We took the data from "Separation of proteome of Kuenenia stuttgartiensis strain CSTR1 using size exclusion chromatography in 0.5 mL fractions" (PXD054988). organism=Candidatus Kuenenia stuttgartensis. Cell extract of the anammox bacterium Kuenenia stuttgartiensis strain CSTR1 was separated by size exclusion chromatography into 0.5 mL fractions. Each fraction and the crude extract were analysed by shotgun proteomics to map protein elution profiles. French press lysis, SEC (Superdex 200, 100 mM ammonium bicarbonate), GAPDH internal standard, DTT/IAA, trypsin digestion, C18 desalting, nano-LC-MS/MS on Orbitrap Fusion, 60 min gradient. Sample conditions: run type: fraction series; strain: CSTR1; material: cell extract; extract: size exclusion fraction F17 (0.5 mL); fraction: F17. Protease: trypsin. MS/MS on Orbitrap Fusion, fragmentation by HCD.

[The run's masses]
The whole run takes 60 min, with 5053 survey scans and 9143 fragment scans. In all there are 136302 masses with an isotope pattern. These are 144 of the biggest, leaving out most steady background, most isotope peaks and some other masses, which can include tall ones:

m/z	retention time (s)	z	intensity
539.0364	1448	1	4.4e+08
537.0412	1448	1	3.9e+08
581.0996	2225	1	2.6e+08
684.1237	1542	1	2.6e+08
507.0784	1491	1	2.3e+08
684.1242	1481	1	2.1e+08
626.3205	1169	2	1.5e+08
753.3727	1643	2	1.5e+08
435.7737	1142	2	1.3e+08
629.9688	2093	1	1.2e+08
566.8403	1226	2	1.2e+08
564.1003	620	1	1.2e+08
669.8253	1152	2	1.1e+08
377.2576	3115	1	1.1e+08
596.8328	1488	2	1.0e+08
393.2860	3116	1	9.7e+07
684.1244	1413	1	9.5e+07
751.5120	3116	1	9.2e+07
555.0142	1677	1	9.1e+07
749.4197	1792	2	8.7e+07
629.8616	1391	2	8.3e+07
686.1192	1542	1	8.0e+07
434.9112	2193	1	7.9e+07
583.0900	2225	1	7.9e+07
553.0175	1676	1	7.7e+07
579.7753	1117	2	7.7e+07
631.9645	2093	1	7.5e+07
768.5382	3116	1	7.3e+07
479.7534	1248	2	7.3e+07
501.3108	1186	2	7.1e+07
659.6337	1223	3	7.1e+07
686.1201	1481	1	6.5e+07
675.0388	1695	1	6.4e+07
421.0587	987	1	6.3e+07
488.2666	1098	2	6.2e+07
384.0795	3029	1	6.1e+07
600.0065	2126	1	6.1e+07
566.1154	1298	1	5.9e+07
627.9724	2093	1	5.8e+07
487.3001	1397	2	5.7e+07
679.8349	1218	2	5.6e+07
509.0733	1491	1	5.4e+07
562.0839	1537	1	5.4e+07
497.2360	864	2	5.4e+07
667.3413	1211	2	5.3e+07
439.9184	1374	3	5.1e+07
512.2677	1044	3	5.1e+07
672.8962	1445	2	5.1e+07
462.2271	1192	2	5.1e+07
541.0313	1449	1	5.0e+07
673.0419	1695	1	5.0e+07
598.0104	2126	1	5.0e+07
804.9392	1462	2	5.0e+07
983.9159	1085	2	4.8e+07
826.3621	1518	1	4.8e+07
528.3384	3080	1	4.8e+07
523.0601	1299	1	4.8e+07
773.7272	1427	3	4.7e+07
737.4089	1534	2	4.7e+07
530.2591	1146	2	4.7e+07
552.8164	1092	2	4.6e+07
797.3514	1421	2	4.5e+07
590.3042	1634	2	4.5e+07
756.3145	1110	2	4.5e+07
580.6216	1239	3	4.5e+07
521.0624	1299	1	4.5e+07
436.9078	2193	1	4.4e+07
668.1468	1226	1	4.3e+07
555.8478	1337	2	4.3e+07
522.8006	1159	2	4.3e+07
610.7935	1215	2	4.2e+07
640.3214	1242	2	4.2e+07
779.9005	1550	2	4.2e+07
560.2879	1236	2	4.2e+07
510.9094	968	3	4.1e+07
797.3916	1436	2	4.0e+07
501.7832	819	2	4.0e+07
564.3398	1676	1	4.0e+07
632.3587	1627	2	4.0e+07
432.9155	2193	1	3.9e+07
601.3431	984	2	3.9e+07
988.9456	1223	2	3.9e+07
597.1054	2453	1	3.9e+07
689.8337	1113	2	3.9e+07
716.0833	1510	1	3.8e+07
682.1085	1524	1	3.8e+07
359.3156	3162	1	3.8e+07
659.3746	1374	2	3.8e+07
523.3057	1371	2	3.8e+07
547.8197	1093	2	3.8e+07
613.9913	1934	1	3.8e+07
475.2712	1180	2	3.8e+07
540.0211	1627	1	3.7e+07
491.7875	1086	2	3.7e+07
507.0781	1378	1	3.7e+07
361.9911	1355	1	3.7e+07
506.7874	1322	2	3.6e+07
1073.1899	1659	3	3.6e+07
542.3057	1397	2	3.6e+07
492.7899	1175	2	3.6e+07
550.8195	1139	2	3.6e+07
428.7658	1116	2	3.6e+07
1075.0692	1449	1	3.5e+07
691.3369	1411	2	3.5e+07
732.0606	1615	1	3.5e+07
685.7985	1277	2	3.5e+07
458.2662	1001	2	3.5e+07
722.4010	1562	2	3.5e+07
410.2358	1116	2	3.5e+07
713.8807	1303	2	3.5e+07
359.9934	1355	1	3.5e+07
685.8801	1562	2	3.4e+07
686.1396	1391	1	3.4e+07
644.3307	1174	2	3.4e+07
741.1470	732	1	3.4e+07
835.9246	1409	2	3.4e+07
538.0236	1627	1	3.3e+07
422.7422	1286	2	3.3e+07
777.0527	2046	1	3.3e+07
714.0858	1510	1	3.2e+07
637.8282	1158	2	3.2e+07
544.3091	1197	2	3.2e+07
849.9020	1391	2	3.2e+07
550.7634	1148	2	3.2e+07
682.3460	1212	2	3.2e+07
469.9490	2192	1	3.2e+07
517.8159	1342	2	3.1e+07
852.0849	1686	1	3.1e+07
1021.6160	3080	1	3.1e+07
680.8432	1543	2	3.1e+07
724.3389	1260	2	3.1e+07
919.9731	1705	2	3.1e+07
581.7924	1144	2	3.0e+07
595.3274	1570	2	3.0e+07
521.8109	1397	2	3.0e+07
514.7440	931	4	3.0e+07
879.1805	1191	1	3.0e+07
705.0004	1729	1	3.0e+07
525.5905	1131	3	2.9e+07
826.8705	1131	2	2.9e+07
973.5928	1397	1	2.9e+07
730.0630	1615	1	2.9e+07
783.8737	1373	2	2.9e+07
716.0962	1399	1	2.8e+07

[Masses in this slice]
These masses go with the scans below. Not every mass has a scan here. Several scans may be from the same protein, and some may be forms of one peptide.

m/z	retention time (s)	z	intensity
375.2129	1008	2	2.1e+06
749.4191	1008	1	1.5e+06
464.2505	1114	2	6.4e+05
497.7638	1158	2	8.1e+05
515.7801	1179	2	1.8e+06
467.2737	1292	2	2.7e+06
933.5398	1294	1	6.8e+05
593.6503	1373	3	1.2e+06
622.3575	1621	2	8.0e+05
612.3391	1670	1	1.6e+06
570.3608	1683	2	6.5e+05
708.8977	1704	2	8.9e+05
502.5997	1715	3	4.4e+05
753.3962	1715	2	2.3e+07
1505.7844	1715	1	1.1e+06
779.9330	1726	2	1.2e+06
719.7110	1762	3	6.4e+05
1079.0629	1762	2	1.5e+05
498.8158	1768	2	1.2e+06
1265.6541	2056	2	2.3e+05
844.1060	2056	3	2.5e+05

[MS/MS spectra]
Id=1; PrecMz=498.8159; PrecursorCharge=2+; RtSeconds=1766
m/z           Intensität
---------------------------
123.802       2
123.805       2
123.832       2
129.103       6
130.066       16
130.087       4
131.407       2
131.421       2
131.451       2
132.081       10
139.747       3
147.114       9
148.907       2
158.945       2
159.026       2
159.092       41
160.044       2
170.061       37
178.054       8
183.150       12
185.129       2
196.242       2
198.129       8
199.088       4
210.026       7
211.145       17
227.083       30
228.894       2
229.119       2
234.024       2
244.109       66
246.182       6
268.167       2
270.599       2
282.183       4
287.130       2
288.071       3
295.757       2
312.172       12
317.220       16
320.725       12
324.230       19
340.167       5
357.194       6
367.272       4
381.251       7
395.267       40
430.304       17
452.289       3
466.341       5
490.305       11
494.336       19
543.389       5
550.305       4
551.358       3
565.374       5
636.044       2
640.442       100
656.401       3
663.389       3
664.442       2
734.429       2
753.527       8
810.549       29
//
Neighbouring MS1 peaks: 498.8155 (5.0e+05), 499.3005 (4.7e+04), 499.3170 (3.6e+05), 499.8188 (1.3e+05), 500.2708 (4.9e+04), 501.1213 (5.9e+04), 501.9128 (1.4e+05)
Candidate sequences: {"WGIPIIAVK": 0.99}
Source protein: DUF3326 domain-containing protein (KsCSTR_15680, Q1Q1N7, Kuenenia stuttgartiensis)
What each peak is: 129.103: y1-H2O, 130.087: y1-NH3, 147.114: y1, 159.092: immonium W, 183.150: IP-CO internal, 185.129: IA internal, 211.145: IP internal, 244.109: b2, 246.182: y2, 268.167: GIP internal, 317.220: y3, 320.725: y6^2, 324.230: IPI internal, 357.194: b3, 381.251: GIPI internal, 395.267: PIIA internal, 430.304: y4, 490.305: p-NH3^2, 494.336: PIIAV internal, 543.389: y5, 640.442: y6, 753.527: y7, 810.549: y8

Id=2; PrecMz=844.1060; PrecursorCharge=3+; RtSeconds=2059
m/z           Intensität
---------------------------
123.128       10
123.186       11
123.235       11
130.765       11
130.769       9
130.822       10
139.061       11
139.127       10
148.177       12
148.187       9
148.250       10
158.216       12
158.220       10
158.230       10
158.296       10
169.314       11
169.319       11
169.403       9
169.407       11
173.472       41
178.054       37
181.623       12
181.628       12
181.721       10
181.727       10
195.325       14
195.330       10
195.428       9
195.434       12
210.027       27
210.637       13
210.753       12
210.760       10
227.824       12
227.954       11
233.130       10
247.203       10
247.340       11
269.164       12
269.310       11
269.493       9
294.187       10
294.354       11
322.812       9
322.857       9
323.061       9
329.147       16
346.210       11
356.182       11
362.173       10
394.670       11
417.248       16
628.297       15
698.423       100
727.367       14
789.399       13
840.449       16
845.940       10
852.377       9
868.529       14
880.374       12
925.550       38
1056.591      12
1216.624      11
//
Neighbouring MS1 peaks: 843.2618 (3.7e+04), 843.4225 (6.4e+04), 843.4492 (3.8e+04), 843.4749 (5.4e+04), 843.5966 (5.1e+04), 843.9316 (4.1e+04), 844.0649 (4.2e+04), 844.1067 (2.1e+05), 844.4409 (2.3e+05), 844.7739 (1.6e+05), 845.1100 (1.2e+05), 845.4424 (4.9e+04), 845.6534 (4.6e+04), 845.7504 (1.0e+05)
Candidate sequences: {"VNDVDAIILPYTC(cam)MGGIPALAAQK": 0.90}
Source protein: DUF3326 domain-containing protein (KsCSTR_15680, Q1Q1N7, Kuenenia stuttgartiensis)
What each peak is: 329.147: b3, 346.210: y3, 362.173: PYT internal, 417.248: y4, 698.423: y7, 727.367: b7, 789.399: y15^2, 840.449: b8, 845.940: y16^2, 868.529: y9, 925.550: y10, 1056.591: y11, 1216.624: y12

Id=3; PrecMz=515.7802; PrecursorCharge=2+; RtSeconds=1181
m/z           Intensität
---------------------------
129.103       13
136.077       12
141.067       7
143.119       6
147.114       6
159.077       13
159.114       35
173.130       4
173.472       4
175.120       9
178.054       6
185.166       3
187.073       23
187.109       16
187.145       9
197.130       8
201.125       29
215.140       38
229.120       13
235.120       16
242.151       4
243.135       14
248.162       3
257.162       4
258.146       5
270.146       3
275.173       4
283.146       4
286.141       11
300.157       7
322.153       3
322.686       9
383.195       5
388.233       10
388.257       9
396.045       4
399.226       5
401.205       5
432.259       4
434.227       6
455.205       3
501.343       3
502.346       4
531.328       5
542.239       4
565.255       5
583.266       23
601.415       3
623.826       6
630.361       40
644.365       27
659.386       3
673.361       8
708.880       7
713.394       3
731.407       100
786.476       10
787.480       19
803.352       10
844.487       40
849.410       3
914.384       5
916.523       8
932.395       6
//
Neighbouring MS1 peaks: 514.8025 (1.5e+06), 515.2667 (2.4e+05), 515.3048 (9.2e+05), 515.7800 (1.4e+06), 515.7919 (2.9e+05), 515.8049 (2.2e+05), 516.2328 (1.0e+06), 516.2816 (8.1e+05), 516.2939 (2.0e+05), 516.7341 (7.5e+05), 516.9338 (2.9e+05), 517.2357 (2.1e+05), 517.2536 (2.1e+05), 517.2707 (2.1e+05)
Candidate sequences: {"GEITLENVR": 0.98}
Source protein: UDP-N-acetylglucosamine 1-carboxyvinyltransferase (murA, A0A2C9CCM4, Kuenenia stuttgartiensis)
What each peak is: 159.077: a2, 175.120: y1, 187.073: b2, 257.162: y2-NH3, 300.157: b3, 383.195: b4-H2O, 388.233: y3, 401.205: b4, 630.361: y5, 713.394: y6-H2O, 731.407: y6, 844.487: y7

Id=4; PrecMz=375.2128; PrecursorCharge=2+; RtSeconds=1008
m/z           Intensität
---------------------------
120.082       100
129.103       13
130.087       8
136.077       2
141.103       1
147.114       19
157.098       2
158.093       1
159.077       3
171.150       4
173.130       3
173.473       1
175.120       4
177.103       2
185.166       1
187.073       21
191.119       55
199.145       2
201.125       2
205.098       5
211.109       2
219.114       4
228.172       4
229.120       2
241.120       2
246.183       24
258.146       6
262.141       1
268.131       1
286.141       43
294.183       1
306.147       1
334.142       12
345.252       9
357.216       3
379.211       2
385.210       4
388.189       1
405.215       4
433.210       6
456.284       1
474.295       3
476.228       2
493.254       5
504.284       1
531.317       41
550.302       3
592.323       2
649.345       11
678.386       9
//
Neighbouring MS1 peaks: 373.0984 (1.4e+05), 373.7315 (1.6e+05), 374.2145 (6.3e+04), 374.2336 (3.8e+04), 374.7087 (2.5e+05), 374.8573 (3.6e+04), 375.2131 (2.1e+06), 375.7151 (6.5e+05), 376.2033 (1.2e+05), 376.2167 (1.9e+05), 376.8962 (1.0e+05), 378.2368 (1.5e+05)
Candidate sequences: {"AFGEVVK": 0.99}
Source protein: Glutamate-1-semialdehyde 2,1-aminomutase (hemL, Q1Q3G1, Kuenenia stuttgartiensis)
What each peak is: 120.082: immonium F, 129.103: y1-H2O, 130.087: y1-NH3, 147.114: y1, 159.077: GE-CO internal, 171.150: VV-CO internal, 177.103: FG-CO internal, 187.073: GE internal, 191.119: a2, 199.145: VV internal, 201.125: EV-CO internal, 205.098: FG internal, 211.109: EV-H2O internal, 219.114: b2, 228.172: y2-H2O, 229.120: EV internal, 246.183: y2, 268.131: GEV-H2O internal, 286.141: GEV internal, 334.142: FGE internal, 345.252: y3, 385.210: GEVV internal, 433.210: FGEV internal, 456.284: y4-H2O, 474.295: y4, 531.317: y5, 678.386: y6

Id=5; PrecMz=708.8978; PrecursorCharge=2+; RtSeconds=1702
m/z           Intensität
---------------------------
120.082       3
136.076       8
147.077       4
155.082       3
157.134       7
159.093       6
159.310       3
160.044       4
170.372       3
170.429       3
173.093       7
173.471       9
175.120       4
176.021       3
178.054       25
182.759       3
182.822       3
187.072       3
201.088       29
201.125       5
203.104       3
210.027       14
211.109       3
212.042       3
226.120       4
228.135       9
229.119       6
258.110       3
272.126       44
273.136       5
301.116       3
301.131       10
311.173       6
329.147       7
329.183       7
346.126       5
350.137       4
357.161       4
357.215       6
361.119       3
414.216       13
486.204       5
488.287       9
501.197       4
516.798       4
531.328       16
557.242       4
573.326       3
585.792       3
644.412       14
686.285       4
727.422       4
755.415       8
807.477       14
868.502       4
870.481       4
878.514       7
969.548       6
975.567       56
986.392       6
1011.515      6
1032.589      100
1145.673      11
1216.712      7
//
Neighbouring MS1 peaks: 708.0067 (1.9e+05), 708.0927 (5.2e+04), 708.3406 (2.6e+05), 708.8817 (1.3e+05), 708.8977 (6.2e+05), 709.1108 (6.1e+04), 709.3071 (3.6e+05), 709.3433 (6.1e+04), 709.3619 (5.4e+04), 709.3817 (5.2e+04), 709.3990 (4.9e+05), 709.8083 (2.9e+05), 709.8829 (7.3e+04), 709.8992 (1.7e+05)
Candidate sequences: {"AEAIGPAYLGSVLR": 0.99}
Source protein: DUF3326 domain-containing protein (KsCSTR_15680, Q1Q1N7, Kuenenia stuttgartiensis)
What each peak is: 136.076: immonium Y, 155.082: GP internal, 173.093: a2, 175.120: y1, 201.088: b2, 226.120: GPA internal, 272.126: b3, 357.215: LGSV internal, 488.287: y9^2, 516.798: y10^2, 531.328: y5, 644.412: y6, 807.477: y7, 878.514: y8, 975.567: y9, 1032.589: y10, 1145.673: y11, 1216.712: y12

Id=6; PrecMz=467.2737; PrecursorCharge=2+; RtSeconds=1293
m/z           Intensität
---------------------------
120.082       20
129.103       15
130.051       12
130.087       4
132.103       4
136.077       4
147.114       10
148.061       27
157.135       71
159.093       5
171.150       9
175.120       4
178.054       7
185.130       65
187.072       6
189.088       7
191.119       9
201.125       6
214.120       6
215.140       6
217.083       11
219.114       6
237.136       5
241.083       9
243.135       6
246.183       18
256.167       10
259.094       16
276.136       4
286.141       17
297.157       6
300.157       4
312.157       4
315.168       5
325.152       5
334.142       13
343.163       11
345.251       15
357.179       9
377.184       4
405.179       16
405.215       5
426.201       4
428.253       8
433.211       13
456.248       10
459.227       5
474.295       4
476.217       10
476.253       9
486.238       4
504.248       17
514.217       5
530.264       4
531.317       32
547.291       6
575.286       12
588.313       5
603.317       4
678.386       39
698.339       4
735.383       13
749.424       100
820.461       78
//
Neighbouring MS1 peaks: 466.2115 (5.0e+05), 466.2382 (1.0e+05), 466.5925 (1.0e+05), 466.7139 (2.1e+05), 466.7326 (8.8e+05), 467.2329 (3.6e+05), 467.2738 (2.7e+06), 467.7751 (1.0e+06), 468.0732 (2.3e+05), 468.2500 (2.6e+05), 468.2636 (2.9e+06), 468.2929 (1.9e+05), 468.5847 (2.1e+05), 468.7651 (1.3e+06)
Relative to scan 4, the neutral mass is about 184.12 Da heavier. Recurring here: scan 4's y1, y2, y3, y4, y5 and y6.
Candidate sequences: {"IAAFGEVVK": 0.99}
Source protein: Glutamate-1-semialdehyde 2,1-aminomutase (hemL, Q1Q3G1, Kuenenia stuttgartiensis)
What each peak is: 120.082: immonium F, 129.103: y1-H2O, 130.087: y1-NH3, 147.114: y1, 157.135: a2, 185.130: b2, 187.072: GE internal, 191.119: AF-CO internal, 219.114: AF internal, 246.183: y2, 256.167: b3, 276.136: AFG internal, 286.141: GEV internal, 334.142: FGE internal, 345.251: y3, 405.179: AFGE internal, 433.211: FGEV internal, 474.295: y4, 531.317: y5, 678.386: y6, 749.424: y7, 820.461: y8

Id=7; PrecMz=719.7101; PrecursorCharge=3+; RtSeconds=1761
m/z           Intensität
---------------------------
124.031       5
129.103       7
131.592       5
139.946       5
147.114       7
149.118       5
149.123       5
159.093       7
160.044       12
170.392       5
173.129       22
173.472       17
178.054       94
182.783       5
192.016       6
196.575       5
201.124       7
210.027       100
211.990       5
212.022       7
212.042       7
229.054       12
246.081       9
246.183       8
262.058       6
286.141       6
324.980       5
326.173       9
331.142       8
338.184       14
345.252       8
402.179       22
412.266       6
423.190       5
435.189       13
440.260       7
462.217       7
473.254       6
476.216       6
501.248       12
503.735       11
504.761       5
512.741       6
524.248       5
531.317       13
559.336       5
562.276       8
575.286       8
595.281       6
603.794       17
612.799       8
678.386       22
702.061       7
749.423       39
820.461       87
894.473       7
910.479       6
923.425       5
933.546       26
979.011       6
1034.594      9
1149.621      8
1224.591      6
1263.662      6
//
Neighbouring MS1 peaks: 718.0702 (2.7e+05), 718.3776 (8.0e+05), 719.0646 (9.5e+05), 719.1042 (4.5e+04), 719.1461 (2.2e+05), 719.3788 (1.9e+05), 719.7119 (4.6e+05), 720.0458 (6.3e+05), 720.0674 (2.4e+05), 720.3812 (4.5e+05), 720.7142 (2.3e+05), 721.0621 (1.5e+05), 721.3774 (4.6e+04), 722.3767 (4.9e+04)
Against scan 6, the neutral mass is about 1223.58 Da heavier. Recurring here: that scan's y1, y2, y3, y5, y6, y7 and y8.
Candidate sequences: {"TVHGEKEINDTIAAFGEVVK": 0.99}
Source protein: Glutamate-1-semialdehyde 2,1-aminomutase (hemL, Q1Q3G1, Kuenenia stuttgartiensis)
What each peak is: 129.103: y1-H2O, 147.114: y1, 173.129: y3^2, 201.124: b2, 246.183: y2, 286.141: GEV internal, 338.184: b3, 345.252: y3, 504.761: b9^2, 524.248: b5, 531.317: y5, 562.276: b10^2, 603.794: b11-H2O^2, 612.799: b11^2, 678.386: y6, 749.423: y7, 820.461: y8, 894.473: b8, 910.479: y17^2, 933.546: y9, 979.011: y18^2, 1034.594: y10, 1149.621: y11, 1224.591: b11, 1263.662: y12

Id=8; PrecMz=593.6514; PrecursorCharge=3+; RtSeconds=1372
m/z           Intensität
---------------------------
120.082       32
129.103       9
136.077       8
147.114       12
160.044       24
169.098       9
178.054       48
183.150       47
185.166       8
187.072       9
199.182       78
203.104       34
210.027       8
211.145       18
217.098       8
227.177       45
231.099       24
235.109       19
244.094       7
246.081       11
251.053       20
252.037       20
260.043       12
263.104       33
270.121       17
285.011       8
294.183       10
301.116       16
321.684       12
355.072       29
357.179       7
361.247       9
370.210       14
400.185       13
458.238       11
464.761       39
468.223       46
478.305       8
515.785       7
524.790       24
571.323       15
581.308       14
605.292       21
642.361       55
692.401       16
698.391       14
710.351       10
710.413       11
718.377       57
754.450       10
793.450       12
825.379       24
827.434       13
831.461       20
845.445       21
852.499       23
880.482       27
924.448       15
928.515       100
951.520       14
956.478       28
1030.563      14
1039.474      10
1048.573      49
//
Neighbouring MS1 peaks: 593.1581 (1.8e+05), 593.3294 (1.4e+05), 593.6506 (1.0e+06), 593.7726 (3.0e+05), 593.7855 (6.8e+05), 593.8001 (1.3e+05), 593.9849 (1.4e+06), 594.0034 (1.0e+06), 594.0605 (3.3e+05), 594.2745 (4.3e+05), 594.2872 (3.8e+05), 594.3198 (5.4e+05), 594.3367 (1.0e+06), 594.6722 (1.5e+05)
Candidate sequences: unidentified

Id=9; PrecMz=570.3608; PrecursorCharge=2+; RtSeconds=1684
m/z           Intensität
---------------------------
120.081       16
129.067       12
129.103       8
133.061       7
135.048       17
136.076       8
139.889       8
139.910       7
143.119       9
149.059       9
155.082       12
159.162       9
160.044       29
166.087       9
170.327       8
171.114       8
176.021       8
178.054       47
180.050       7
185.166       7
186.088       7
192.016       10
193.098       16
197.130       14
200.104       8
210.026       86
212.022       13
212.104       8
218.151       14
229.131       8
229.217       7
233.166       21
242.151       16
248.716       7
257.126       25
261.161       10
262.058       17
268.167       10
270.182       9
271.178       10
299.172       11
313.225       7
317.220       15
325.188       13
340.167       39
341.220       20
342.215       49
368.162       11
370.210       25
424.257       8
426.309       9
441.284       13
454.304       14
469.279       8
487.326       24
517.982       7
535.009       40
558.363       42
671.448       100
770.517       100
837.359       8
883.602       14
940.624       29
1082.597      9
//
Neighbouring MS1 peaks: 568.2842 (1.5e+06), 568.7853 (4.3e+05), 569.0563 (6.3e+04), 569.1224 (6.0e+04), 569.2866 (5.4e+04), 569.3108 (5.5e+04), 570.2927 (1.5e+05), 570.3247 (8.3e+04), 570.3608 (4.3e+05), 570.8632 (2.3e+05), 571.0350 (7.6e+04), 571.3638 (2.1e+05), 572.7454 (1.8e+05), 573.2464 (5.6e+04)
Candidate sequences: {"AGAGLVLAGLVAK": 0.99}
Source protein: UDP-N-acetylglucosamine 1-carboxyvinyltransferase (murA, A0A2C9CCM4, Kuenenia stuttgartiensis)
What each peak is: 129.067: b2, 129.103: y1-H2O, 186.088: GAG internal, 200.104: b3, 218.151: y2, 229.131: a4, 242.151: AGL internal, 257.126: b4, 270.182: GLV internal, 299.172: GAGL internal, 317.220: y3, 341.220: AGLV internal, 342.215: a5, 370.210: b5, 441.284: a6, 469.279: b6, 487.326: y5, 558.363: y6, 671.448: y7, 770.517: y8, 883.602: y9, 940.624: y10

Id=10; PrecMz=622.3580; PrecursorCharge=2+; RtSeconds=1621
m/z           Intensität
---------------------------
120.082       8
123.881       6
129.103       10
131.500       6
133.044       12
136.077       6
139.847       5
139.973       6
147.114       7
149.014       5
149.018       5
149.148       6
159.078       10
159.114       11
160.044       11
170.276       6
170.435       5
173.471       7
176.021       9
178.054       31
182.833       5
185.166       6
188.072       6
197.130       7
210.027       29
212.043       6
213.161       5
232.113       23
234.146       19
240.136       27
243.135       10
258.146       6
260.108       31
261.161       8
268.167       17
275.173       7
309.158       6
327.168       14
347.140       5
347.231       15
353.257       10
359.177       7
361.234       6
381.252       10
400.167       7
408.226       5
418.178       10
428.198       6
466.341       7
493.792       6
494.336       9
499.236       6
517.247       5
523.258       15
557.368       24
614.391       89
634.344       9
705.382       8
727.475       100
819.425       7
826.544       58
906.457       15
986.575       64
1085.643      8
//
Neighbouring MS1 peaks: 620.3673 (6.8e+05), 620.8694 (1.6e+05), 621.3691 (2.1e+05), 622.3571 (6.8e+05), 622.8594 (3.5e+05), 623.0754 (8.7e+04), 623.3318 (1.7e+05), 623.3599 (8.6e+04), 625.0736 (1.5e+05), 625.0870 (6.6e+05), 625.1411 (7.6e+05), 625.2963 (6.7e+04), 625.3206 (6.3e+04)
Candidate sequences: {"ASVC(cam)VLGPLLSK": 0.99}
Source protein: UDP-N-acetylglucosamine 1-carboxyvinyltransferase (murA, A0A2C9CCM4, Kuenenia stuttgartiensis)
What each peak is: 129.103: y1-H2O, 133.044: immonium C(cam), 147.114: y1, 159.078: b2, 185.166: VL-CO internal, 213.161: VL internal, 232.113: VC(cam)-CO internal, 234.146: y2, 240.136: b3-H2O, 258.146: b3, 260.108: VC(cam) internal, 268.167: LGP internal, 347.140: SVC(cam) internal, 347.231: y3, 359.177: VC(cam)V internal, 381.252: LGPL internal, 400.167: b4-H2O, 418.178: b4, 493.792: y9^2, 499.236: b5-H2O, 517.247: b5, 557.368: y5, 614.391: y6, 727.475: y7, 826.544: y8, 986.575: y9, 1085.643: y10

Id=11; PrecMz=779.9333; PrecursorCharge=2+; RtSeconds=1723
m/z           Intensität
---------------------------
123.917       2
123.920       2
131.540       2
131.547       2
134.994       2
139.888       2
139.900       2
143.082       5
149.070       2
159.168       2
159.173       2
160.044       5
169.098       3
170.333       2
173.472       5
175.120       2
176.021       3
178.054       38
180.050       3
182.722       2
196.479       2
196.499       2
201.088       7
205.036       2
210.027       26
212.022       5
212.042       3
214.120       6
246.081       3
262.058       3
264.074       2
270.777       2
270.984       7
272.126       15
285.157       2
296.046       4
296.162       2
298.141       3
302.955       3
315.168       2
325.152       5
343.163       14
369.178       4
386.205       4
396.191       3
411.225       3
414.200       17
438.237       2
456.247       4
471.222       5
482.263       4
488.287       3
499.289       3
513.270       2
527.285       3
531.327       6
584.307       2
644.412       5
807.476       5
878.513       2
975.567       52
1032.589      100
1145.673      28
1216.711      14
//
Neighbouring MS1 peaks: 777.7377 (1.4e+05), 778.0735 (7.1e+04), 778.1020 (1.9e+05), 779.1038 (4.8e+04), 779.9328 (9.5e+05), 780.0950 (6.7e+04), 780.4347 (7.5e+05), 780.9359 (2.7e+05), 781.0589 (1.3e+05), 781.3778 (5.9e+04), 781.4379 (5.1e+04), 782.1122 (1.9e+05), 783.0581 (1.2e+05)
Compared with scan 5, this peptide measures about 142.07 Da heavier. The peaks in common include scan 5's y6, y7, y8, y9, y9^2, y10, y11 and y12. Shifted by that mass: that scan's b2 to 343.163 (b4 here), b3 to 414.200 (b5 here).
Candidate sequences: {"AAAEAIGPAYLGSVLR": 0.99}
Source protein: DUF3326 domain-containing protein (KsCSTR_15680, Q1Q1N7, Kuenenia stuttgartiensis)
What each peak is: 143.082: b2, 169.098: PA internal, 175.120: y1, 201.088: AE internal, 214.120: b3, 272.126: AAE internal, 315.168: a4, 325.152: b4-H2O, 343.163: b4, 386.205: a5, 396.191: b5-H2O, 414.200: b5, 488.287: y9^2, 499.289: a6, 527.285: b6, 531.327: y5, 584.307: b7, 644.412: y6, 807.476: y7, 878.513: y8, 975.567: y9, 1032.589: y10, 1145.673: y11, 1216.711: y12

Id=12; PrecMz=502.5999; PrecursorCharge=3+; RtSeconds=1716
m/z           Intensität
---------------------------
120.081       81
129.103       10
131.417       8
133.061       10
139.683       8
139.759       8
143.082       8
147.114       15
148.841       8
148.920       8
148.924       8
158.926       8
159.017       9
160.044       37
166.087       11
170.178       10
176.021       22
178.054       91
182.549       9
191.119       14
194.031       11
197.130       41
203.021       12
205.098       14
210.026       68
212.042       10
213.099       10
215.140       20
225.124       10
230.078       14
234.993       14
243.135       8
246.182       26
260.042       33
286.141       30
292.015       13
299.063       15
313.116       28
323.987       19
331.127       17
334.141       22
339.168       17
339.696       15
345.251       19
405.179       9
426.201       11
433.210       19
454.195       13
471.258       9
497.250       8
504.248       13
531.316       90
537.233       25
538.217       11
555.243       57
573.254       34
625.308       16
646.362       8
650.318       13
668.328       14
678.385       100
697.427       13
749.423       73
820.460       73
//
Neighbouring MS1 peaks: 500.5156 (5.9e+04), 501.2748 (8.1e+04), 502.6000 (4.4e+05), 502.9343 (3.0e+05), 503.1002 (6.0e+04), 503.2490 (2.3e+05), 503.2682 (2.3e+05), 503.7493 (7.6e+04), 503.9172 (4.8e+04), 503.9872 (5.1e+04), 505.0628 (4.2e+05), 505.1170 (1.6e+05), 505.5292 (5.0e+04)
Against scan 6, the neutral mass is about 572.25 Da heavier. Shared peaks include that scan's y1, y2, y3, y5, y6, y7 and y8.
Candidate sequences: {"EINDTIAAFGEVVK": 0.99}
Source protein: Glutamate-1-semialdehyde 2,1-aminomutase (hemL, Q1Q3G1, Kuenenia stuttgartiensis)
What each peak is: 120.081: immonium F, 129.103: y1-H2O, 143.082: AA internal, 147.114: y1, 205.098: FG internal, 215.140: a2, 225.124: b2-H2O, 230.078: ND internal, 243.135: b2, 246.182: y2, 286.141: GEV internal, 313.116: NDT-H2O internal, 331.127: NDT internal, 334.141: FGE internal, 339.168: b3-H2O, 339.696: y6^2, 345.251: y3, 405.179: AFGE internal, 433.210: FGEV internal, 454.195: b4-H2O, 531.316: y5, 555.243: b5-H2O, 573.254: b5, 668.328: b6-H2O, 678.385: y6, 749.423: y7, 820.460: y8

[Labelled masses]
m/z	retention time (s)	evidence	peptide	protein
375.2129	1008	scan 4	AFGEVVK	hemL
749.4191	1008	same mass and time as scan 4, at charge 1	AFGEVVK	hemL
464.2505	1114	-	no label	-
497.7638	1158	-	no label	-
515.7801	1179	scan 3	GEITLENVR	murA
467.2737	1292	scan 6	IAAFGEVVK	hemL
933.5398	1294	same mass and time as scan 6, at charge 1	IAAFGEVVK	hemL
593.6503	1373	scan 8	no label	-
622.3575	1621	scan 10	ASVC(cam)VLGPLLSK	murA
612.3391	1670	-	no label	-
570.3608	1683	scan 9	AGAGLVLAGLVAK	murA
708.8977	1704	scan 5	AEAIGPAYLGSVLR	DUF3326 domain-containing protein (Q1Q1N7)
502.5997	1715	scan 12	EINDTIAAFGEVVK	hemL
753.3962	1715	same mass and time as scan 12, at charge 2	EINDTIAAFGEVVK	hemL
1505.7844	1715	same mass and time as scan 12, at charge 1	EINDTIAAFGEVVK	hemL
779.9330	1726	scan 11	AAAEAIGPAYLGSVLR	DUF3326 domain-containing protein (Q1Q1N7)
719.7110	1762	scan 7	TVHGEKEINDTIAAFGEVVK	hemL
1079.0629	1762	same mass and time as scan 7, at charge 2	TVHGEKEINDTIAAFGEVVK	hemL
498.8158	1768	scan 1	WGIPIIAVK	DUF3326 domain-containing protein (Q1Q1N7)
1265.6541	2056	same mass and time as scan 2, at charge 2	VNDVDAIILPYTC(cam)MGGIPALAAQK	DUF3326 domain-containing protein (Q1Q1N7)
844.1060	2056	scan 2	VNDVDAIILPYTC(cam)MGGIPALAAQK	DUF3326 domain-containing protein (Q1Q1N7)

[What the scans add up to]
- Scans 1, 2, 5 and 11: 4 peptides of DUF3326 domain-containing protein (KsCSTR_15680, Q1Q1N7, Kuenenia stuttgartiensis). These scans cover residues 231-246 and 263-295 of its 348 residues.
- Scans 3, 9 and 10: 3 peptides of UDP-N-acetylglucosamine 1-carboxyvinyltransferase (murA, A0A2C9CCM4, Kuenenia stuttgartiensis). These scans cover residues 97-108, 254-262 and 378-390 of its 424 residues.
- Scans 4, 6, 7 and 12: 4 peptides of Glutamate-1-semialdehyde 2,1-aminomutase (hemL, Q1Q3G1, Kuenenia stuttgartiensis). These scans cover residues 433-452 of its 454 residues.